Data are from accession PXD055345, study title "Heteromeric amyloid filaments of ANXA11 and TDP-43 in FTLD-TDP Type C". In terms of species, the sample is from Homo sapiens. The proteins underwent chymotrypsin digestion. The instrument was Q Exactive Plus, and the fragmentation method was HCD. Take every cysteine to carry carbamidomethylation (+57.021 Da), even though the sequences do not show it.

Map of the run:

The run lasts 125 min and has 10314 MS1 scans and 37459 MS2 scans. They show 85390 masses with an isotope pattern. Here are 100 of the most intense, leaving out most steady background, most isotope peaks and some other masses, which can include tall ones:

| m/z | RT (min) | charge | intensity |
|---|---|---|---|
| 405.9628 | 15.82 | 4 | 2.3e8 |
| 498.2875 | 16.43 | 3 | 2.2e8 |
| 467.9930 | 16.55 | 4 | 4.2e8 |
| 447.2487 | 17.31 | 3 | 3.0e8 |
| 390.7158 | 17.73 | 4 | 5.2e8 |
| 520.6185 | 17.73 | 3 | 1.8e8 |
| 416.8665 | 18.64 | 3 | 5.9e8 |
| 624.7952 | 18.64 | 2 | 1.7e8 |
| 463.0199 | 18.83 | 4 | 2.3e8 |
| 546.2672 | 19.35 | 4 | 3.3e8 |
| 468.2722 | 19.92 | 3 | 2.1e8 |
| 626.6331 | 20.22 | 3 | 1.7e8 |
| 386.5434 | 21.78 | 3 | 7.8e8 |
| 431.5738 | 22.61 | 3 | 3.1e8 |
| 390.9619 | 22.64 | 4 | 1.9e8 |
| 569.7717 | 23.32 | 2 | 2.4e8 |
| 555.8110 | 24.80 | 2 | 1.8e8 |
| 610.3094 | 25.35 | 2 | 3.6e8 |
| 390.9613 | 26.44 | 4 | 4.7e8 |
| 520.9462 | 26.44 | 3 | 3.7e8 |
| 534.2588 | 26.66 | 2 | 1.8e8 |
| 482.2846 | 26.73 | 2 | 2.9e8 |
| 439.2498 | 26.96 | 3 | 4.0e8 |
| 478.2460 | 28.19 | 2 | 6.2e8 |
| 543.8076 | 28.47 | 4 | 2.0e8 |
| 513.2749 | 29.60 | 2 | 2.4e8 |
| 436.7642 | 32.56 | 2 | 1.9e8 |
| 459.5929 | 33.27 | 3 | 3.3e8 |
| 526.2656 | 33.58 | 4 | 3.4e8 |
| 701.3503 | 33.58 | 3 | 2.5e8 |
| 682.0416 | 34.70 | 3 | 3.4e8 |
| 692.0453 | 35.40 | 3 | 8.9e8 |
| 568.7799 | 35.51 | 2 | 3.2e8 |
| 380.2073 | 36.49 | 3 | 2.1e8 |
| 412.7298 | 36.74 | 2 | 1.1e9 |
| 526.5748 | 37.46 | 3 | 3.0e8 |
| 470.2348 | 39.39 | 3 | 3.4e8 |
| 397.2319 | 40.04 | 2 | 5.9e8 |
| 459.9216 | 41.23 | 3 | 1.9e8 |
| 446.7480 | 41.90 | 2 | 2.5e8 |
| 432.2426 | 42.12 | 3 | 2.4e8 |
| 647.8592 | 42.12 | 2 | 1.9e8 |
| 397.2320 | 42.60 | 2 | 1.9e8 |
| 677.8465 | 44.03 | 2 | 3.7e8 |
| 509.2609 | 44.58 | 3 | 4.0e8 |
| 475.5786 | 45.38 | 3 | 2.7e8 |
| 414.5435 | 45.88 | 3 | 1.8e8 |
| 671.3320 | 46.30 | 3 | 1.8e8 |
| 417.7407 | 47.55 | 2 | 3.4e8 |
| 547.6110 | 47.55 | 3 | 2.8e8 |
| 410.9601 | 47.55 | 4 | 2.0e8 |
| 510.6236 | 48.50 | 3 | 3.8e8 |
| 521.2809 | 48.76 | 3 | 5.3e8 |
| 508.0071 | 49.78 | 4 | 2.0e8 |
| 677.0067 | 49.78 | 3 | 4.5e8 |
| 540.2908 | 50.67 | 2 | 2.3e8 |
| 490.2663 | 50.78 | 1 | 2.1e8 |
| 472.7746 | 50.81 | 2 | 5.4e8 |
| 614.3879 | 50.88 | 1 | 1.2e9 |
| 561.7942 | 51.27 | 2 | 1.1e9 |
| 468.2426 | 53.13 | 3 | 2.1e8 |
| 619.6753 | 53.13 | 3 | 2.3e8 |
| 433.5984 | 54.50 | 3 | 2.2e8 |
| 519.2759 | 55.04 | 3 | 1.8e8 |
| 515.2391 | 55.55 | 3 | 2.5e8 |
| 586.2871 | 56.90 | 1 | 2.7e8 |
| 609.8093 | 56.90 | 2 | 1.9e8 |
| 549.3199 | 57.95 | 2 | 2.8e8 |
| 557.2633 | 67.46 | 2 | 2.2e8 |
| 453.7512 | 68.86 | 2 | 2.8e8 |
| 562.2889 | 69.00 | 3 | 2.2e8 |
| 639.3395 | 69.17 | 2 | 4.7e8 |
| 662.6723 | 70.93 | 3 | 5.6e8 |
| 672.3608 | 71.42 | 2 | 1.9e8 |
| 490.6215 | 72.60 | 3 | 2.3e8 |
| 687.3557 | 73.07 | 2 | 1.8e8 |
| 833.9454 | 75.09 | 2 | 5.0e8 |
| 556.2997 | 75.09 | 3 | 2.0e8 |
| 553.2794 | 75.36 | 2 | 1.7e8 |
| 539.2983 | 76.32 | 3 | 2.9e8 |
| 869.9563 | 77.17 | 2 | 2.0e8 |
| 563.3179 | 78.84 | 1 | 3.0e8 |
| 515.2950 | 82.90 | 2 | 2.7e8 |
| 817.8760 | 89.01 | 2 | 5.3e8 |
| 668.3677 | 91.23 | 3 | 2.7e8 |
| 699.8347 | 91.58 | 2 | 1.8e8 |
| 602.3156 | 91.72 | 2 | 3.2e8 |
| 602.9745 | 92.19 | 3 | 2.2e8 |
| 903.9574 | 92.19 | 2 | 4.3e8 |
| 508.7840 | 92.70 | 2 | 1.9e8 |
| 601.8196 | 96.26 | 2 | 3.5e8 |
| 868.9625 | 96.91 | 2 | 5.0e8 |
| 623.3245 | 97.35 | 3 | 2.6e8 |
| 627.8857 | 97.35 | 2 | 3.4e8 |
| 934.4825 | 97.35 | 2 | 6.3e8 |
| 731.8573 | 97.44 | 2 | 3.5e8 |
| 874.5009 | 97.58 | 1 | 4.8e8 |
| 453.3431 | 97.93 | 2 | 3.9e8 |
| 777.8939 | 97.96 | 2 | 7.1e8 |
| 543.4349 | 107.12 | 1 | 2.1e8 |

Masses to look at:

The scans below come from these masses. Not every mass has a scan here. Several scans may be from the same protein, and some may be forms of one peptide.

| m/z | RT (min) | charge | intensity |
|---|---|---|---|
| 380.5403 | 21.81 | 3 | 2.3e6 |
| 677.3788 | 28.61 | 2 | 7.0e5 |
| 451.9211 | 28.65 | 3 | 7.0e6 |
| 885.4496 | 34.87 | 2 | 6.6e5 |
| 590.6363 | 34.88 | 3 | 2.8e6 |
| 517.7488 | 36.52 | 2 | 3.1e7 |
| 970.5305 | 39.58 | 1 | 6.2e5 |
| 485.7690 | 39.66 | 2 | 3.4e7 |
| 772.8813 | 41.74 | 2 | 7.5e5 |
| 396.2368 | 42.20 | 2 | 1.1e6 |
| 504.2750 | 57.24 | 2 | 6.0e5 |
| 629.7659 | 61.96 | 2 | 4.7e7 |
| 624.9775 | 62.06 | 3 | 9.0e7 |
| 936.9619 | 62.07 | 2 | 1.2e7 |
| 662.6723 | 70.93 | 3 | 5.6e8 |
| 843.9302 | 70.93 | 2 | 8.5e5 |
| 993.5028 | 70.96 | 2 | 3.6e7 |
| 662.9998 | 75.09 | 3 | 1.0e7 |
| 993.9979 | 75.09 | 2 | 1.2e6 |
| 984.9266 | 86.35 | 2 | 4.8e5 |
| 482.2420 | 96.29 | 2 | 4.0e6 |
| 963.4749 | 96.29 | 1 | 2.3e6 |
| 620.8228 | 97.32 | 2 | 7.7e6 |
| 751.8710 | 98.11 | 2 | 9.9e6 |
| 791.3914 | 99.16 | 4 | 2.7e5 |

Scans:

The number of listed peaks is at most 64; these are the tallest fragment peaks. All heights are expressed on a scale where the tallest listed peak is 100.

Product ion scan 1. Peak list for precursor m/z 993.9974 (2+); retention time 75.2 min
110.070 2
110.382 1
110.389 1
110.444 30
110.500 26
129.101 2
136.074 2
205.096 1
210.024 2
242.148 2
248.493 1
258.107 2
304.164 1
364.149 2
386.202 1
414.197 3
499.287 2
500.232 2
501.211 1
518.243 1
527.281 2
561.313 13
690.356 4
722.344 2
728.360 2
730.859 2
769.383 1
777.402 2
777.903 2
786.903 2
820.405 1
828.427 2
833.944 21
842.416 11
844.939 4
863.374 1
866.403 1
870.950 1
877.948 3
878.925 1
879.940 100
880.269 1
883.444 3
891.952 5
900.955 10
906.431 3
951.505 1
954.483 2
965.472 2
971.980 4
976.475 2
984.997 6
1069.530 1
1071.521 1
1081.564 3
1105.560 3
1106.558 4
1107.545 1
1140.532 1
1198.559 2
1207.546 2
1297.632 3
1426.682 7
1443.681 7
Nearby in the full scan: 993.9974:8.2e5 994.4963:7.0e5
Peptide candidates:
1. LDAGGIPRTAQ[Deamidated]SEETRVW 95%
Peak identities: 205.096 (y1) | 304.164 (y2) | 561.313 (y4) | 690.356 (y5) | 906.431 (y7) | 1207.546 (y10) | 730.859 (y12(2+)) | 879.940 (y16(2+)) | 414.197 (b5) | 527.281 (b6) | 1081.564 (b11) | 1297.632 (b13) | 1426.682 (b14) | 842.416 (b16(2+)) | 891.952 (b17(2+)) | 1443.681 (y12-NH3) | 722.344 (y12-NH3(2+)) | 883.444 (b17-NH3(2+)) | 386.202 (a5) | 499.287 (a6) | 984.997 (prec-H2O(2+))

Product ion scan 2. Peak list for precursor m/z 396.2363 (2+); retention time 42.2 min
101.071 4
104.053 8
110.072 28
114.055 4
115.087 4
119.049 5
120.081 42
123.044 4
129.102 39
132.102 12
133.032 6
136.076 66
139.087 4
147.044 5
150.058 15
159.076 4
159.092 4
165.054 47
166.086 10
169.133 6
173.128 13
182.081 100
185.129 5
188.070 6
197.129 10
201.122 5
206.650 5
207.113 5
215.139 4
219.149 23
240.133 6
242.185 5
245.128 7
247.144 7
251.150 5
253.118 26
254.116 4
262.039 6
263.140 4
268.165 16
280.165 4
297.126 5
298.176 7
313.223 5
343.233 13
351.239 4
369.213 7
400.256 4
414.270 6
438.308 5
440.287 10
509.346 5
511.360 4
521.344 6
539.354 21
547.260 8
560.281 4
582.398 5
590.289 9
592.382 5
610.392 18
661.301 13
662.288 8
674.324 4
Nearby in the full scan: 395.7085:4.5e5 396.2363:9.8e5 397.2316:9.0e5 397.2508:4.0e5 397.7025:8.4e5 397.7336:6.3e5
Peptide candidates:
1. KLTPVAY 99%
Peak identities: 182.081 (y1) | 253.118 (y2) | 242.185 (b2) | 343.233 (b3) | 440.287 (b4) | 539.354 (b5) | 610.392 (b6) | 521.344 (b5-H2O) | 592.382 (b6-H2O) | 511.360 (a5) | 582.398 (a6) | 268.165 (PVA internal) | 280.165 (TPV-H2O internal) | 298.176 (TPV internal) | 369.213 (TPVA internal) | 136.076 (imm(Y))

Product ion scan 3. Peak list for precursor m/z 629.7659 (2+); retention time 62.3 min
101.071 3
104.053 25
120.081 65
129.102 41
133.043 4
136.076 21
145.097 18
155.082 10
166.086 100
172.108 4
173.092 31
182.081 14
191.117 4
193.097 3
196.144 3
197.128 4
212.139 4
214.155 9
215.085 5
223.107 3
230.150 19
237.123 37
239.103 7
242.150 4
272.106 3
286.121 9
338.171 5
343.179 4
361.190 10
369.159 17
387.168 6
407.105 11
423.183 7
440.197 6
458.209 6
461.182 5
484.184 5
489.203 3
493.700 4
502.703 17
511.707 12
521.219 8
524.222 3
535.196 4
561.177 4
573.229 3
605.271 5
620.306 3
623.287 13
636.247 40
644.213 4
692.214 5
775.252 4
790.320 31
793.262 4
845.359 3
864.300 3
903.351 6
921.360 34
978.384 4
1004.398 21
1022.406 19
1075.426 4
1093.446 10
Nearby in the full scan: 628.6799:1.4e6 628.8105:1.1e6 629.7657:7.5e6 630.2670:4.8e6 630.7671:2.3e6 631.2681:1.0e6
Peptide candidates:
1. TKMCDPGMTAF 99%
Peak identities: 166.086 (y1) | 237.123 (y2) | 338.171 (y3) | 623.287 (y6) | 230.150 (b2) | 361.190 (b3) | 521.219 (b4) | 636.247 (b5) | 790.320 (b7) | 921.360 (b8) | 461.182 (b8(2+)) | 1022.406 (b9) | 511.707 (b9(2+)) | 1093.446 (b10) | 605.271 (y6-H2O) | 212.139 (b2-H2O) | 343.179 (b3-H2O) | 903.351 (b8-H2O) | 1004.398 (b9-H2O) | 502.703 (b9-H2O(2+)) | 1075.426 (b10-H2O) | 145.097 (TA-CO internal) | 155.082 (PG internal) | 173.092 (TA internal) | 286.121 (PGM internal) | 387.168 (PGMT internal) | 407.105 (MCD internal) | 458.209 (PGMTA internal) | 535.196 (KMCD internal) | 104.053 (imm(M)) | 120.081 (imm(F)) | 133.043 (imm(C(cam)))

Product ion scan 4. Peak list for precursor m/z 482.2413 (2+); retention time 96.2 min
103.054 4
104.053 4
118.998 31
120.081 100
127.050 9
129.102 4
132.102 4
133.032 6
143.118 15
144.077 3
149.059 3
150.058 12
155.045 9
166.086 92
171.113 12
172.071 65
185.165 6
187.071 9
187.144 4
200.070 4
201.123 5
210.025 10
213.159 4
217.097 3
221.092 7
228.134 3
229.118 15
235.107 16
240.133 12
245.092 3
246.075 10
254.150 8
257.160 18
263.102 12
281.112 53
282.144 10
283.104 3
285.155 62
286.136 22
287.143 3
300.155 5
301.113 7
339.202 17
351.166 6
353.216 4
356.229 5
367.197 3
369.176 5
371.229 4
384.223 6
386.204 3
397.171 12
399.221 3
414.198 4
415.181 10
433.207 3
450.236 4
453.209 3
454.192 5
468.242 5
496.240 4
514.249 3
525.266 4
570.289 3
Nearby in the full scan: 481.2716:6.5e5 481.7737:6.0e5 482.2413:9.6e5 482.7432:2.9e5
Peptide candidates:
1. GNLVEGLDF 99%
Peak identities: 166.086 (y1) | 281.112 (y2) | 172.071 (b2) | 285.155 (b3) | 384.223 (b4) | 570.289 (b6) | 263.102 (y2-H2O) | 433.207 (y4-H2O) | 155.045 (b2-NH3) | 367.197 (b4-NH3) | 496.240 (b5-NH3) | 144.077 (a2) | 257.160 (a3) | 356.229 (a4) | 143.118 (GL-CO internal) | 171.113 (GL internal) | 185.165 (LV-CO internal) | 187.071 (EG internal) | 201.123 (VE-CO internal) | 213.159 (LV internal) | 228.134 (NL internal) | 229.118 (VE internal) | 282.144 (EGL-H2O internal) | 300.155 (EGL internal) | 399.221 (LVEG internal) | 415.181 (EGLD internal) | 120.081 (imm(F))

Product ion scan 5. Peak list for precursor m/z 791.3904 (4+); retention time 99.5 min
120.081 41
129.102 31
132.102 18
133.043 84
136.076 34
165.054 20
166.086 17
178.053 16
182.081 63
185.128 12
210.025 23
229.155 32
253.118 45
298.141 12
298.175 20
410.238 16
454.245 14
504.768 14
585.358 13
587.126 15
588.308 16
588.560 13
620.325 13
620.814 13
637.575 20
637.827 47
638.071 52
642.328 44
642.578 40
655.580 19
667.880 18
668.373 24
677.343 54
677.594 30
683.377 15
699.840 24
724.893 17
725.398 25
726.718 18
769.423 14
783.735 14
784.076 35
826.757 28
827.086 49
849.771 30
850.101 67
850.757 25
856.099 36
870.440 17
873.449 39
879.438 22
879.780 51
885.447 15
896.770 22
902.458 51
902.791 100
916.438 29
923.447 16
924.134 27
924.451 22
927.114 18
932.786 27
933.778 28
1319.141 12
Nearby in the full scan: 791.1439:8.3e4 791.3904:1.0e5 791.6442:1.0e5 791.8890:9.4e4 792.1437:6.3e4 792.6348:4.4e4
Peptide candidates:
1. SRN[Deamidated]SKPVHTTILNPHIHLMGDESACIAY 70%
2. SRNSKPVHTTILN[Deamidated]PHIHLMGDESACIAY 5%
The fragments leave the site open.
Peak identities (first sequence): 182.081 (y1) | 253.118 (y2) | 454.245 (b8(2+)) | 504.768 (b9(2+)) | 668.373 (b12(2+)) | 725.398 (b13(2+)) | 726.718 (b19(3+)) | 784.076 (b21(3+)) | 827.086 (b22(3+)) | 856.099 (b23(3+)) | 1319.141 (b24(2+)) | 879.780 (b24(3+)) | 133.043 (imm(C(cam))) | 136.076 (imm(Y))

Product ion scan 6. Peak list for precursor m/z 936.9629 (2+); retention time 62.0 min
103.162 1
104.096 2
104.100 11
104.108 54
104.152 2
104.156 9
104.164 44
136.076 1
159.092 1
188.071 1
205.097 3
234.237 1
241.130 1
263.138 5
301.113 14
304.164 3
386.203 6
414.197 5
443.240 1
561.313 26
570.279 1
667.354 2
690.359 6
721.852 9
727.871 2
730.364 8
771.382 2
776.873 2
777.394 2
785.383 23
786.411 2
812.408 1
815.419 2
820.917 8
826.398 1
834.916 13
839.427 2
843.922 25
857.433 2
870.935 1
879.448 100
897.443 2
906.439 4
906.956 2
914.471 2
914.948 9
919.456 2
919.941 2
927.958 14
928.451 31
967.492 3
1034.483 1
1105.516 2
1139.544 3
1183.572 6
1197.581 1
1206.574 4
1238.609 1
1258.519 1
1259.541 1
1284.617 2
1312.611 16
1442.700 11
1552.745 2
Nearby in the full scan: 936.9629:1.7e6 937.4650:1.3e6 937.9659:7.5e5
Against scan 1, the neutral mass is about 114.07 Da lighter. Shared peaks include that scan's y1, y2, y4, y5 and y7. Moved by the same mass, divided by the ion's charge: scan 1's b11 to 967.492 (b10 here), b13 to 1183.572 (b12 here), b14 to 1312.611 (b13 here), b16(2+) to 785.383 (b15(2+) here), b17(2+) to 834.916 (b16(2+) here).
Peptide candidates:
1. DAGGIPRTAQSEETRVW 99%
Peak identities: 205.097 (y1) | 304.164 (y2) | 561.313 (y4) | 690.359 (y5) | 906.439 (y7) | 1034.483 (y8) | 1105.516 (y9) | 1206.574 (y10) | 730.364 (y12(2+)) | 815.419 (y14(2+)) | 843.922 (y15(2+)) | 879.448 (y16(2+)) | 301.113 (b4) | 414.197 (b5) | 667.354 (b7) | 839.427 (b9) | 967.492 (b10) | 1183.572 (b12) | 1312.611 (b13) | 785.383 (b15(2+)) | 834.916 (b16(2+)) | 443.240 (y3-NH3) | 1442.700 (y12-NH3) | 721.852 (y12-NH3(2+)) | 870.935 (y16-NH3(2+)) | 1552.745 (b15-NH3) | 776.873 (b15-NH3(2+)) | 826.398 (b16-NH3(2+)) | 386.203 (a5) | 1284.617 (a13) | 927.958 (prec-H2O(2+)) | 928.451 (prec-NH3(2+)) | 159.092 (imm(W))

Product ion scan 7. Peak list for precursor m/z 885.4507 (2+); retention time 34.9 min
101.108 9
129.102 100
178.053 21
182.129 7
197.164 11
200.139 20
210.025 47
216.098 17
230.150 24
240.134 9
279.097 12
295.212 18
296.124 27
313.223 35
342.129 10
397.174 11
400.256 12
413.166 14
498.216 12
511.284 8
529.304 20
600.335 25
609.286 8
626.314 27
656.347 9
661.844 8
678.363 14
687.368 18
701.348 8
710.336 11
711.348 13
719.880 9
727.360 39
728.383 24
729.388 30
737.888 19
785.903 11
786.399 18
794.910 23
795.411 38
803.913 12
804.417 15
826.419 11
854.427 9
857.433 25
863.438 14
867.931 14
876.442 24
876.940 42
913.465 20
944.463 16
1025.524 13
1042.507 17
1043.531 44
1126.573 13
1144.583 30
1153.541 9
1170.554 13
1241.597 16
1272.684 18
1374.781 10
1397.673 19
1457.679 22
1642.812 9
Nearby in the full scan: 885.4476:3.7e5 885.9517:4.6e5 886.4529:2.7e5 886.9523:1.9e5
Peptide candidates:
1. KAISEAQESVTKTTNY 99%
Peak identities: 296.124 (y2) | 397.174 (y3) | 498.216 (y4) | 626.314 (y5) | 727.360 (y6) | 826.419 (y7) | 913.465 (y8) | 1042.507 (y9) | 1170.554 (y10) | 1241.597 (y11) | 1457.679 (y13) | 200.139 (b2) | 313.223 (b3) | 400.256 (b4) | 529.304 (b5) | 600.335 (b6) | 728.383 (b7) | 857.433 (b8) | 944.463 (b9) | 1043.531 (b10) | 1144.583 (b11) | 1272.684 (b12) | 687.368 (b13(2+)) | 737.888 (b14(2+)) | 794.910 (b15(2+)) | 279.097 (y2-NH3) | 609.286 (y5-NH3) | 710.336 (y6-NH3) | 1153.541 (y10-NH3) | 182.129 (b2-H2O) | 295.212 (b3-H2O) | 511.284 (b5-H2O) | 1025.524 (b10-H2O) | 1126.573 (b11-H2O) | 678.363 (b13-H2O(2+)) | 729.388 (b14-NH3(2+)) | 785.903 (b15-H2O(2+)) | 786.399 (b15-NH3(2+)) | 101.108 (a1) | 876.442 (prec-H2O(2+)) | 876.940 (prec-NH3(2+)) | 216.098 (TN internal) | 230.150 (TK internal) | 795.411 (b15(2+) 13C)

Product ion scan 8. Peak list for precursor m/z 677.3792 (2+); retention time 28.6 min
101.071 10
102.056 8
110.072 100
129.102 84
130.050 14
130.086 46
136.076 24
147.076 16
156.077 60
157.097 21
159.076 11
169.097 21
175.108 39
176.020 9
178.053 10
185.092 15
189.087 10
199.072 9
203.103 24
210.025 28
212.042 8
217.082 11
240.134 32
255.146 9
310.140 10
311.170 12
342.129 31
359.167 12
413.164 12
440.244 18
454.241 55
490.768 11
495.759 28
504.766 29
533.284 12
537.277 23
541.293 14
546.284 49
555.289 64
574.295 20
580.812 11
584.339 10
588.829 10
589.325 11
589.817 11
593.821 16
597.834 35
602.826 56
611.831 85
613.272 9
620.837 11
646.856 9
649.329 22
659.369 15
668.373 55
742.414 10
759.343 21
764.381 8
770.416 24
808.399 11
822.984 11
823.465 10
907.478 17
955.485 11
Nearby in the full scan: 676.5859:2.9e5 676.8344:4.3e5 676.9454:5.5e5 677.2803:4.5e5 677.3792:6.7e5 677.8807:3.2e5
Peptide candidates:
1. SRN[Deamidated]SKPVHTTIL 98%
Peak identities: 584.339 (y5) | 359.167 (b3) | 574.295 (b5) | 770.416 (b7) | 907.478 (b8) | 454.241 (b8(2+)) | 504.766 (b9(2+)) | 555.289 (b10(2+)) | 611.831 (b11(2+)) | 495.759 (b9-H2O(2+)) | 546.284 (b10-H2O(2+)) | 602.826 (b11-H2O(2+)) | 668.373 (prec-H2O(2+)) | 110.072 (imm(H))

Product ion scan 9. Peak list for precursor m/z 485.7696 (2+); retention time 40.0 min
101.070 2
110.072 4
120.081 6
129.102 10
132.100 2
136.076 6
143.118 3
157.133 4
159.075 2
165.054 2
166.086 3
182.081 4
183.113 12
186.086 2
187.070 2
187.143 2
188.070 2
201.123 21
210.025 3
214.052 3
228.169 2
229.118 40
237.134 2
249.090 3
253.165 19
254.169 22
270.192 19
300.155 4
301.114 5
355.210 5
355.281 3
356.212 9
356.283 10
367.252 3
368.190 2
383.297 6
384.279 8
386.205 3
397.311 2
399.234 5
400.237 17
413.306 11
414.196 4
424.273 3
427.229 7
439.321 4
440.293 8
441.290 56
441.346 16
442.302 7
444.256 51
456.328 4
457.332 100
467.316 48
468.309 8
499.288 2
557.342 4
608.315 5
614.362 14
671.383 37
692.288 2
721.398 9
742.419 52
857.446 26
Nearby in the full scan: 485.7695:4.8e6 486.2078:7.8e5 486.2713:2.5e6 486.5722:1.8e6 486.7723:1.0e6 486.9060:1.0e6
Peptide candidates:
1. LDAGGIPRTA 99%
Peak identities: 444.256 (y4) | 557.342 (y5) | 614.362 (y6) | 671.383 (y7) | 742.419 (y8) | 857.446 (y9) | 229.118 (b2) | 300.155 (b3) | 414.196 (b5) | 427.229 (y4-NH3) | 201.123 (a2) | 386.205 (a5) | 186.086 (AGG internal) | 301.114 (DAGG internal) | 355.210 (PRT internal)

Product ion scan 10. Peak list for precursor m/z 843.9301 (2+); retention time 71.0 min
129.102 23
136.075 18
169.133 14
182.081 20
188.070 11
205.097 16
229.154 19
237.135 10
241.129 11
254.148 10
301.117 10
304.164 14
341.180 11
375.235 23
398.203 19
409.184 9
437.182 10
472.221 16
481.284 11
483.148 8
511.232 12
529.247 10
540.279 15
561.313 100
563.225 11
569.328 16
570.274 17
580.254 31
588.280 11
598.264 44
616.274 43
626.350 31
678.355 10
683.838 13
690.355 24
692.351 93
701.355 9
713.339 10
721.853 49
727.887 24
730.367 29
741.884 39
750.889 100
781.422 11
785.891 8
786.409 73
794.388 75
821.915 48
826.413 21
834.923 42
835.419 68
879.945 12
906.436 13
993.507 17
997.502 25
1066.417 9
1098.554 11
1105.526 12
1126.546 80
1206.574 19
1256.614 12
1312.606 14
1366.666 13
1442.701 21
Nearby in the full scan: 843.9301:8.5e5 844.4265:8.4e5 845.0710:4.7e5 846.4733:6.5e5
Relative to scan 6, the neutral mass is about 186.07 Da lighter. Recurring here: scan 6's y1, y2, y4, y5, y7, y9, y10 and y12(2+). Moved by the same mass, divided by the ion's charge: that scan's b7 to 481.284 (b5 here), b10 to 781.422 (b8 here), b12 to 997.502 (b10 here), b13 to 1126.546 (b11 here), b15(2+) to 692.351 (b13(2+) here).
Peptide candidates:
1. GGIPRTAQSEETRVW 99%
Peak identities: 205.097 (y1) | 304.164 (y2) | 561.313 (y4) | 690.355 (y5) | 906.436 (y7) | 1105.526 (y9) | 1206.574 (y10) | 730.367 (y12(2+)) | 481.284 (b5) | 781.422 (b8) | 997.502 (b10) | 1126.546 (b11) | 692.351 (b13(2+)) | 741.884 (b14(2+)) | 1442.701 (y12-NH3) | 721.853 (y12-NH3(2+)) | 1366.666 (b13-NH3) | 683.838 (b13-NH3(2+)) | 1098.554 (a11) | 834.923 (prec-H2O(2+)) | 835.419 (prec-NH3(2+))

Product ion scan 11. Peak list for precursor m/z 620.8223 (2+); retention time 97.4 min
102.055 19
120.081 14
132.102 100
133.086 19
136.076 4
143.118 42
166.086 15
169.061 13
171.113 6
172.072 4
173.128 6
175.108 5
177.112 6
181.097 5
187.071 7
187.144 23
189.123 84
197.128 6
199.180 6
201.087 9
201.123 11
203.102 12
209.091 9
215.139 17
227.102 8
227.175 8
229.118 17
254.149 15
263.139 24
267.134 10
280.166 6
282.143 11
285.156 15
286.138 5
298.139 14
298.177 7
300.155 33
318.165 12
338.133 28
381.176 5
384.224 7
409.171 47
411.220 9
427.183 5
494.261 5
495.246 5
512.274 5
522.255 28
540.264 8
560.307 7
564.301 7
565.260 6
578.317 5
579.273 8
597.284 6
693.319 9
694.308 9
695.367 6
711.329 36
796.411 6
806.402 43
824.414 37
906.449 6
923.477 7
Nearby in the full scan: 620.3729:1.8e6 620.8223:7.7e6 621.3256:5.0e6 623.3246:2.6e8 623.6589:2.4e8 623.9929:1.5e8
Peptide candidates:
1. EPEALGNLVEGL 99%
Peak identities: 132.102 (y1) | 189.123 (y2) | 318.165 (y3) | 227.102 (b2) | 427.183 (b4) | 540.264 (b5) | 597.284 (b6) | 711.329 (b7) | 824.414 (b8) | 923.477 (b9) | 171.113 (y2-H2O) | 300.155 (y3-H2O) | 209.091 (b2-H2O) | 338.133 (b3-H2O) | 409.171 (b4-H2O) | 522.255 (b5-H2O) | 579.273 (b6-H2O) | 693.319 (b7-H2O) | 694.308 (b7-NH3) | 806.402 (b8-H2O) | 906.449 (b9-NH3) | 102.055 (a1) | 169.061 (EG-H2O internal) | 172.072 (GN internal) | 187.071 (EG internal) | 201.087 (EA internal) | 201.123 (VE-CO internal) | 229.118 (VE internal) | 285.156 (LGN internal) | 286.138 (VEG internal) | 298.139 (PEA internal) | 384.224 (GNLV internal) | 411.220 (PEAL internal)

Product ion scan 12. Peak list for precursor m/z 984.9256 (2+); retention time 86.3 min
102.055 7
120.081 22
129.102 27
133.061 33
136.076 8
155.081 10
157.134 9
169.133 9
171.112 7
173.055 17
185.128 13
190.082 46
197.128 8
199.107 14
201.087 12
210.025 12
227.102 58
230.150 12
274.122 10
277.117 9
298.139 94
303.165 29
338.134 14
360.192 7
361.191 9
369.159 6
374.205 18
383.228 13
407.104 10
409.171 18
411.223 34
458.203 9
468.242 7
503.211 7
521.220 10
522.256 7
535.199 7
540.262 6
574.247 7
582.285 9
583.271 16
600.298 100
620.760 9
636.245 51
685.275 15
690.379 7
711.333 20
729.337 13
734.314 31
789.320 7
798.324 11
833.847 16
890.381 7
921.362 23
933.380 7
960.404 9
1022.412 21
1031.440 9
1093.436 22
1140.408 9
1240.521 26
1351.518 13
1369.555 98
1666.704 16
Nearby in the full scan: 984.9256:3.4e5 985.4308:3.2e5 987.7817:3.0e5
Compared with scan 3, this peptide measures about 710.32 Da heavier. The peaks in common include that scan's b2, b3, b4, b5, b8, b9 and b10.
Peptide candidates:
1. TKMCDPGMTAFEPEALGN 99%
Peak identities: 133.061 (y1) | 190.082 (y2) | 303.165 (y3) | 374.205 (y4) | 600.298 (y6) | 729.337 (y7) | 230.150 (b2) | 361.191 (b3) | 521.220 (b4) | 636.245 (b5) | 921.362 (b8) | 1022.412 (b9) | 1093.436 (b10) | 1240.521 (b11) | 620.760 (b11(2+)) | 1369.555 (b12) | 685.275 (b12(2+)) | 798.324 (b14(2+)) | 1666.704 (b15) | 833.847 (b15(2+)) | 890.381 (b16(2+)) | 173.055 (y2-NH3) | 582.285 (y6-H2O) | 583.271 (y6-NH3) | 711.333 (y7-H2O) | 503.211 (b4-H2O) | 789.320 (b14-H2O(2+)) | 155.081 (PG internal) | 157.134 (AL-CO internal) | 171.112 (LG internal) | 185.128 (AL internal) | 199.107 (EP-CO internal) | 201.087 (EA internal) | 227.102 (EP internal) | 277.117 (FE internal) | 298.139 (PEA internal) | 407.104 (MCD internal) | 411.223 (PEAL internal) | 458.203 (PGMTA internal) | 468.242 (PEALG internal) | 535.199 (KMCD internal) | 102.055 (imm(E)) | 120.081 (imm(F))

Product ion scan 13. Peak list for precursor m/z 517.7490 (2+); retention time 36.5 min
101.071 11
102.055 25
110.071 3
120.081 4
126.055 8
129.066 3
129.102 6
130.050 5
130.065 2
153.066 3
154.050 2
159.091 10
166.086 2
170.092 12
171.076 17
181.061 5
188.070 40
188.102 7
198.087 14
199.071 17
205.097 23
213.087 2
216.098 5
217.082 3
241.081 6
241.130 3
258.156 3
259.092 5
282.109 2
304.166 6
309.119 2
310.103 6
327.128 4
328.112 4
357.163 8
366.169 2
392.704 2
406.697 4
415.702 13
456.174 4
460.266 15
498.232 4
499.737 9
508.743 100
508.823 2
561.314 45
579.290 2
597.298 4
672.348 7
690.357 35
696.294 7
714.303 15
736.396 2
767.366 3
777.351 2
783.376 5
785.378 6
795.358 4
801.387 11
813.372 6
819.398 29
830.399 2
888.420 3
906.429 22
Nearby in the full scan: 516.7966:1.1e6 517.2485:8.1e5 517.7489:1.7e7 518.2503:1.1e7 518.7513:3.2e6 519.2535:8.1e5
Relative to scan 10, the neutral mass is about 652.36 Da lighter. The peaks in common include that scan's y1, y2, y4, y5 and y7. Shifted by that mass, divided by the ion's charge: that scan's b13(2+) to 366.169 (b6(2+) here), b14(2+) to 415.702 (b7(2+) here).
Peptide candidates:
1. QSEETRVW 99%
Peak identities: 205.097 (y1) | 304.166 (y2) | 460.266 (y3) | 561.314 (y4) | 690.357 (y5) | 819.398 (y6) | 906.429 (y7) | 216.098 (b2) | 366.169 (b6(2+)) | 830.399 (b7) | 415.702 (b7(2+)) | 672.348 (y5-H2O) | 801.387 (y6-H2O) | 888.420 (y7-H2O) | 198.087 (b2-H2O) | 199.071 (b2-NH3) | 327.128 (b3-H2O) | 328.112 (b3-NH3) | 456.174 (b4-H2O) | 714.303 (b6-NH3) | 357.163 (b6-H2O(2+)) | 813.372 (b7-NH3) | 406.697 (b7-H2O(2+)) | 101.071 (a1) | 188.102 (a2) | 508.743 (prec-H2O(2+)) | 217.082 (SE internal) | 241.081 (EE-H2O internal) | 258.156 (TR internal) | 259.092 (EE internal) | 102.055 (imm(E)) | 159.091 (imm(W))

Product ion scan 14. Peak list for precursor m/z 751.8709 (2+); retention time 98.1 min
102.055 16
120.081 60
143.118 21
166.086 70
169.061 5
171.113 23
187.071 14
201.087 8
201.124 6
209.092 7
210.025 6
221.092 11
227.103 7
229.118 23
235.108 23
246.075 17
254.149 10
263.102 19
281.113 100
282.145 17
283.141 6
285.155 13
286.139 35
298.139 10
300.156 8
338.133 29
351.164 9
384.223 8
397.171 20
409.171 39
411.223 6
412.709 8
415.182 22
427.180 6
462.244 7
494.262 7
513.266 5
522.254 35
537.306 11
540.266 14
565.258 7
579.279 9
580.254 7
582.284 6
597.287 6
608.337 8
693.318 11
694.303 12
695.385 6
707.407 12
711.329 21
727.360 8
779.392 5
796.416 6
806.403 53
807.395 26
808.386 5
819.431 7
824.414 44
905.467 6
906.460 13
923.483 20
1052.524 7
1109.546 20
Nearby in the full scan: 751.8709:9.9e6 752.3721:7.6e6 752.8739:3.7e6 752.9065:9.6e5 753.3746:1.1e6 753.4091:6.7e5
Compared with scan 11, this peptide measures about 262.10 Da heavier. Recurring here: scan 11's b2, b4, b5, b6, b7, b8 and b9.
Peptide candidates:
1. EPEALGNLVEGLDF 99%
Peak identities: 166.086 (y1) | 281.113 (y2) | 906.460 (y8) | 227.103 (b2) | 427.180 (b4) | 540.266 (b5) | 597.287 (b6) | 711.329 (b7) | 824.414 (b8) | 923.483 (b9) | 1052.524 (b10) | 1109.546 (b11) | 263.102 (y2-H2O) | 209.092 (b2-H2O) | 338.133 (b3-H2O) | 409.171 (b4-H2O) | 522.254 (b5-H2O) | 579.279 (b6-H2O) | 693.318 (b7-H2O) | 694.303 (b7-NH3) | 806.403 (b8-H2O) | 905.467 (b9-H2O) | 102.055 (a1) | 796.416 (a8) | 143.118 (LG-CO internal) | 169.061 (EG-H2O internal) | 171.113 (LG internal) | 187.071 (EG internal) | 201.087 (EA internal) | 201.124 (VE-CO internal) | 229.118 (VE internal) | 282.145 (EGL-H2O internal) | 285.155 (LGN internal) | 286.139 (VEG internal) | 298.139 (PEA internal) | 300.156 (EGL internal) | 384.223 (GNLV internal) | 411.223 (PEAL internal) | 415.182 (EGLD internal) | 582.284 (PEALGN internal) | 120.081 (imm(F))

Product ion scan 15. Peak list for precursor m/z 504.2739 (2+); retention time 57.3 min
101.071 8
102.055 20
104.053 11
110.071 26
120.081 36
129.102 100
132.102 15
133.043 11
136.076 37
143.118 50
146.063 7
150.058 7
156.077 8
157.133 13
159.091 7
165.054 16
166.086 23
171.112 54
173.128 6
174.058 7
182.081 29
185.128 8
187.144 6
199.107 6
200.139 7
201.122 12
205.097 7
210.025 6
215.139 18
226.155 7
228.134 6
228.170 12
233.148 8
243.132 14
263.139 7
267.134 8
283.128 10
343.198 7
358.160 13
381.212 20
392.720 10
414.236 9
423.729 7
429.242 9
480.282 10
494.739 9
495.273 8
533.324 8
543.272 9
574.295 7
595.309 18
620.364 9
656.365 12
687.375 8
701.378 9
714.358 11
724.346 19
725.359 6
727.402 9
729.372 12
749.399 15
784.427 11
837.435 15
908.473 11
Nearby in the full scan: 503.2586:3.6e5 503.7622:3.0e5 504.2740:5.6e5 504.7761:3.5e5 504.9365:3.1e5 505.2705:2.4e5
Peptide candidates:
1. VALEDVKAY 99%
Peak identities: 182.081 (y1) | 381.212 (y3) | 480.282 (y4) | 595.309 (y5) | 724.346 (y6) | 837.435 (y7) | 908.473 (y8) | 171.112 (b2) | 143.118 (a2) | 495.273 (prec-H2O(2+)) | 343.198 (DVK internal) | 358.160 (LED internal) | 414.236 (DVKA internal) | 102.055 (imm(E)) | 136.076 (imm(Y))

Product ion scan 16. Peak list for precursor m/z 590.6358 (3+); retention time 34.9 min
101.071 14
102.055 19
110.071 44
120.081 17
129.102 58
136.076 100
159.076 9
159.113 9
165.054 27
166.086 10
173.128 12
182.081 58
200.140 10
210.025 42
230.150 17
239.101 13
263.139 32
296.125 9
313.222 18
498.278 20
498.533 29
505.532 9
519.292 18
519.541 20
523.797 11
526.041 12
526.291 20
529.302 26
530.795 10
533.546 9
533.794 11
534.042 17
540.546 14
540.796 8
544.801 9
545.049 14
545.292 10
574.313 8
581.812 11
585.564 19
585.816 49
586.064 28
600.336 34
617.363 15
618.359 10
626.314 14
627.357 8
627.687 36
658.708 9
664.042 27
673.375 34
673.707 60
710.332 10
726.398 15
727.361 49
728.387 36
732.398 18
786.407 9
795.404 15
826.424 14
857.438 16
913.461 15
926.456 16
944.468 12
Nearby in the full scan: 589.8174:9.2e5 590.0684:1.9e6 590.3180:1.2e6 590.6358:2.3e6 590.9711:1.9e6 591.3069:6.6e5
Same neutral mass as scan 7, in a different charge state and at about the same time. Shared peaks include that scan's b7, b8, b9, y2, y5, y6, y7 and y8.
Peptide candidates:
1. KAISEAQESVTKTTNY 99%
Peak identities: 182.081 (y1) | 296.125 (y2) | 626.314 (y5) | 727.361 (y6) | 826.424 (y7) | 913.461 (y8) | 200.140 (b2) | 313.222 (b3) | 529.302 (b5) | 600.336 (b6) | 728.387 (b7) | 857.438 (b8) | 944.468 (b9) | 710.332 (y6-NH3) | 926.456 (b9-H2O) | 786.407 (b15-NH3(2+)) | 101.071 (imm(Q)) | 102.055 (imm(E)) | 136.076 (imm(Y))

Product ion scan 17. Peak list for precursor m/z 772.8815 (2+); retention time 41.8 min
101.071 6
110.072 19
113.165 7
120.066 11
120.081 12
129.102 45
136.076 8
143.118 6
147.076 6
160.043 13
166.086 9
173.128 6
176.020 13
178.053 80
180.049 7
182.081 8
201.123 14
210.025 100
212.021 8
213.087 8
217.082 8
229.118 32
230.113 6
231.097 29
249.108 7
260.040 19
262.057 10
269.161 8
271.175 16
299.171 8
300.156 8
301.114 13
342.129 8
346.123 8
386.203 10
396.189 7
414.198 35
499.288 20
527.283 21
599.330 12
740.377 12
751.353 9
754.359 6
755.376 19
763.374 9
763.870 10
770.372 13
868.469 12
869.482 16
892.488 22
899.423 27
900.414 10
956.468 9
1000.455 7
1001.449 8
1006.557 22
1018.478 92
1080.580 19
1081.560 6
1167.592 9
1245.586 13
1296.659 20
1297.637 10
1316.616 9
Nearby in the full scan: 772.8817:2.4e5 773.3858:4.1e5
Relative to scan 9, this peptide measures about 574.22 Da heavier. The peaks in common include scan 9's b2, b3 and b5. Shifted by that mass: that scan's y4 to 1018.478 (y9 here).
Peptide candidates:
1. LDAGGIPRTAQSEET 99%
Peak identities: 120.066 (y1) | 249.108 (y2) | 1018.478 (y9) | 229.118 (b2) | 300.156 (b3) | 414.198 (b5) | 527.283 (b6) | 1080.580 (b11) | 1296.659 (b13) | 231.097 (y2-H2O) | 1001.449 (y9-NH3) | 396.189 (b5-H2O) | 201.123 (a2) | 386.203 (a5) | 499.288 (a6) | 763.870 (prec-H2O(2+)) | 299.171 (AGGI internal) | 301.114 (DAGG internal) | 346.123 (SEE internal) | 101.071 (imm(Q))

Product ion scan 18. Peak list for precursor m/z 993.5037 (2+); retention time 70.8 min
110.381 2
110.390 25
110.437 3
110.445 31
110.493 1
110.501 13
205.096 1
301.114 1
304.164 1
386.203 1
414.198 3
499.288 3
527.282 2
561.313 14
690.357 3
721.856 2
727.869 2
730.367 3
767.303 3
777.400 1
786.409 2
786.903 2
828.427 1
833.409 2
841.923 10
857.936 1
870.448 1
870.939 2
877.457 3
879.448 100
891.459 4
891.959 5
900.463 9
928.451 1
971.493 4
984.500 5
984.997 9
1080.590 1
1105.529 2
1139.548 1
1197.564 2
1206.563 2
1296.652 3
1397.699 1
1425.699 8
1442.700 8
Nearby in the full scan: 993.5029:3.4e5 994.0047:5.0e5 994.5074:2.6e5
Against scan 1, this peptide measures about 0.99 Da lighter. Recurring here: scan 1's b5, b6, y1, y2, y4 and y5. Moved by the same mass, divided by the ion's charge: that scan's b11 to 1080.590, b13 to 1296.652, b14 to 1425.699, b16(2+) to 841.923, b17(2+) to 891.459.
Peptide candidates:
1. LDAGGIPRTAQSEETRVW 99%
Peak identities: 205.096 (y1) | 304.164 (y2) | 561.313 (y4) | 690.357 (y5) | 1105.529 (y9) | 1206.563 (y10) | 730.367 (y12(2+)) | 786.903 (y13(2+)) | 879.448 (y16(2+)) | 414.198 (b5) | 527.282 (b6) | 1080.590 (b11) | 1296.652 (b13) | 1425.699 (b14) | 841.923 (b16(2+)) | 891.459 (b17(2+)) | 1442.700 (y12-NH3) | 721.856 (y12-NH3(2+)) | 870.448 (y16-H2O(2+)) | 870.939 (y16-NH3(2+)) | 928.451 (y17-NH3(2+)) | 833.409 (b16-NH3(2+)) | 386.203 (a5) | 499.288 (a6) | 1397.699 (a14) | 984.500 (prec-H2O(2+)) | 984.997 (prec-NH3(2+)) | 301.114 (DAGG internal) | 891.959 (b17(2+) 13C)

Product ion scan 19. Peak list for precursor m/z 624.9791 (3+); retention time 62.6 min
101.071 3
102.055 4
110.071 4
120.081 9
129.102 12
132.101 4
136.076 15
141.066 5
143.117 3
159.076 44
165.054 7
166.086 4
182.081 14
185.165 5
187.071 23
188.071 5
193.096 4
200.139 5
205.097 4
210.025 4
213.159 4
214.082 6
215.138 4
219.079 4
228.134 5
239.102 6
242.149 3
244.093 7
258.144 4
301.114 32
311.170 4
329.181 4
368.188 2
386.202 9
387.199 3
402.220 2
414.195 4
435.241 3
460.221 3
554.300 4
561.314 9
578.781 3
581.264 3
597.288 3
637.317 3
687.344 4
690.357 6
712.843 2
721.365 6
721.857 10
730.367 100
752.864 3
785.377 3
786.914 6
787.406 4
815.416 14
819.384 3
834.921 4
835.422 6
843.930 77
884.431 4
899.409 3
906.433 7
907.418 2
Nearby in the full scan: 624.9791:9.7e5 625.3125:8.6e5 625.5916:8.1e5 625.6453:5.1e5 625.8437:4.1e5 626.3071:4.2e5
Same neutral mass as scan 6, in a different charge state. Recurring here: scan 6's b16(2+), y1, y4, y5, y7, y12(2+), y14(2+) and y15(2+).
Peptide candidates:
1. DAGGIPRTAQSEETRVW 99%
Peak identities: 205.097 (y1) | 561.314 (y4) | 690.357 (y5) | 906.433 (y7) | 730.367 (y12(2+)) | 786.914 (y13(2+)) | 815.416 (y14(2+)) | 843.930 (y15(2+)) | 187.071 (b2) | 244.093 (b3) | 301.114 (b4) | 414.195 (b5) | 785.377 (b15(2+)) | 834.921 (b16(2+)) | 721.365 (y12-H2O(2+)) | 721.857 (y12-NH3(2+)) | 835.422 (y15-NH3(2+)) | 159.076 (a2) | 386.202 (a5) | 228.134 (GGI internal) | 387.199 (ETR internal) | 554.300 (PRTAQ internal) | 101.071 (imm(Q)) | 102.055 (imm(E))

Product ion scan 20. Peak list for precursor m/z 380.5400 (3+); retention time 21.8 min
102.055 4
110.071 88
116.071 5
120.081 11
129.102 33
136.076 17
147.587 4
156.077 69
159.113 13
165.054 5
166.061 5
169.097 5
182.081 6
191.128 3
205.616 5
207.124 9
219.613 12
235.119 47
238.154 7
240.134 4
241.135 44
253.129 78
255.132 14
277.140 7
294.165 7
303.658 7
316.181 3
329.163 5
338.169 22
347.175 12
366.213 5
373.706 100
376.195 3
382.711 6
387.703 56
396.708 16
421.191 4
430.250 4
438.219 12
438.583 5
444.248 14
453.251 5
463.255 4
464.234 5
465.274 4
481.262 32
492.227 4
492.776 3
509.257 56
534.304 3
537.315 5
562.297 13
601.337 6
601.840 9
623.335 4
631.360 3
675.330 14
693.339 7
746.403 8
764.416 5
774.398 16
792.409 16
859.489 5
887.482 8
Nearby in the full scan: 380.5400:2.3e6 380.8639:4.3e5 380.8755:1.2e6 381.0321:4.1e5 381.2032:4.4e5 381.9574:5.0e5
Peptide candidates: no reliable match

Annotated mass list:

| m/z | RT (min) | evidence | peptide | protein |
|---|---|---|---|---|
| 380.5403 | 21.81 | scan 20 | unknown | - |
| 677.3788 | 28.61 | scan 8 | SRN[Deamidated]SKPVHTTIL | CAMK2A |
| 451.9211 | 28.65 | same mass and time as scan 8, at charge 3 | SRN[Deamidated]SKPVHTTIL | CAMK2A |
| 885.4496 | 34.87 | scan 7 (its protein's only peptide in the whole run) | KAISEAQESVTKTTNY | ZC3H14 (rests on one peptide) |
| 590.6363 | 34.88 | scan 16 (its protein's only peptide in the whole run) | KAISEAQESVTKTTNY | ZC3H14 (rests on one peptide) |
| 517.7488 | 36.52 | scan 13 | QSEETRVW | CAMK2A (or a close relative) |
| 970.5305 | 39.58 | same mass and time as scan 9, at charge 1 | LDAGGIPRTA | CAMK2A |
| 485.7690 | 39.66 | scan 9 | LDAGGIPRTA | CAMK2A |
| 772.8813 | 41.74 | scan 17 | LDAGGIPRTAQSEET | CAMK2A |
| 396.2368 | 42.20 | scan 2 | KLTPVAY | PFKFB2 (or a close relative) |
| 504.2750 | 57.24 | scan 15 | VALEDVKAY | PFKFB2 |
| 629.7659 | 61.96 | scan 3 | TKMCDPGMTAF | CAMK2A |
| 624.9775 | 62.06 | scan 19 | DAGGIPRTAQSEETRVW | CAMK2A |
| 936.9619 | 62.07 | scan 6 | DAGGIPRTAQSEETRVW | CAMK2A |
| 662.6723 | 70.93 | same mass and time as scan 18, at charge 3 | LDAGGIPRTAQSEETRVW | CAMK2A |
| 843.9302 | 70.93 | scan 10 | GGIPRTAQSEETRVW | CAMK2A |
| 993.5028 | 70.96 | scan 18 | LDAGGIPRTAQSEETRVW | CAMK2A |
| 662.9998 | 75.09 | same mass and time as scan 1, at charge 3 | LDAGGIPRTAQ[Deamidated]SEETRVW | CAMK2A |
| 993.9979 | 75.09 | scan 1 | LDAGGIPRTAQ[Deamidated]SEETRVW | CAMK2A |
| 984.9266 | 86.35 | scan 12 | TKMCDPGMTAFEPEALGN | CAMK2A |
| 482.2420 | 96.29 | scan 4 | GNLVEGLDF | CAMK2A |
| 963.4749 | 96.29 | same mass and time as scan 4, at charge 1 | GNLVEGLDF | CAMK2A |
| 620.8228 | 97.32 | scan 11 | EPEALGNLVEGL | CAMK2A |
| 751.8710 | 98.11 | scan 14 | EPEALGNLVEGLDF | CAMK2A |
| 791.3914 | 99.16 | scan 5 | SRN[Deamidated]SKPVHTTILNPHIHLMGDESACIAY (uncertain) | CAMK2A, if the peptide is right |

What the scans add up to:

- Scans 1, 3, 4, 6, 8, 9, 10, 11, 12, 13, 14, 17, 18 and 19: 12 peptides of Calcium/calmodulin-dependent protein kinase type II subunit alpha (CAMK2A, Q9UQM7). These scans cover residues 370-394, 404-415 and 438-455 of its 478 residues. 1 of the peptides could also come from a close relative. Scan 5 may belong here too.
- Scans 2 and 15: 2 peptides of 6-phosphofructo-2-kinase/fructose-2,6-bisphosphatase 2 (PFKFB2, O60825). These scans cover residues 108-116 and 422-428 of its 505 residues. 1 of the peptides could also come from a close relative.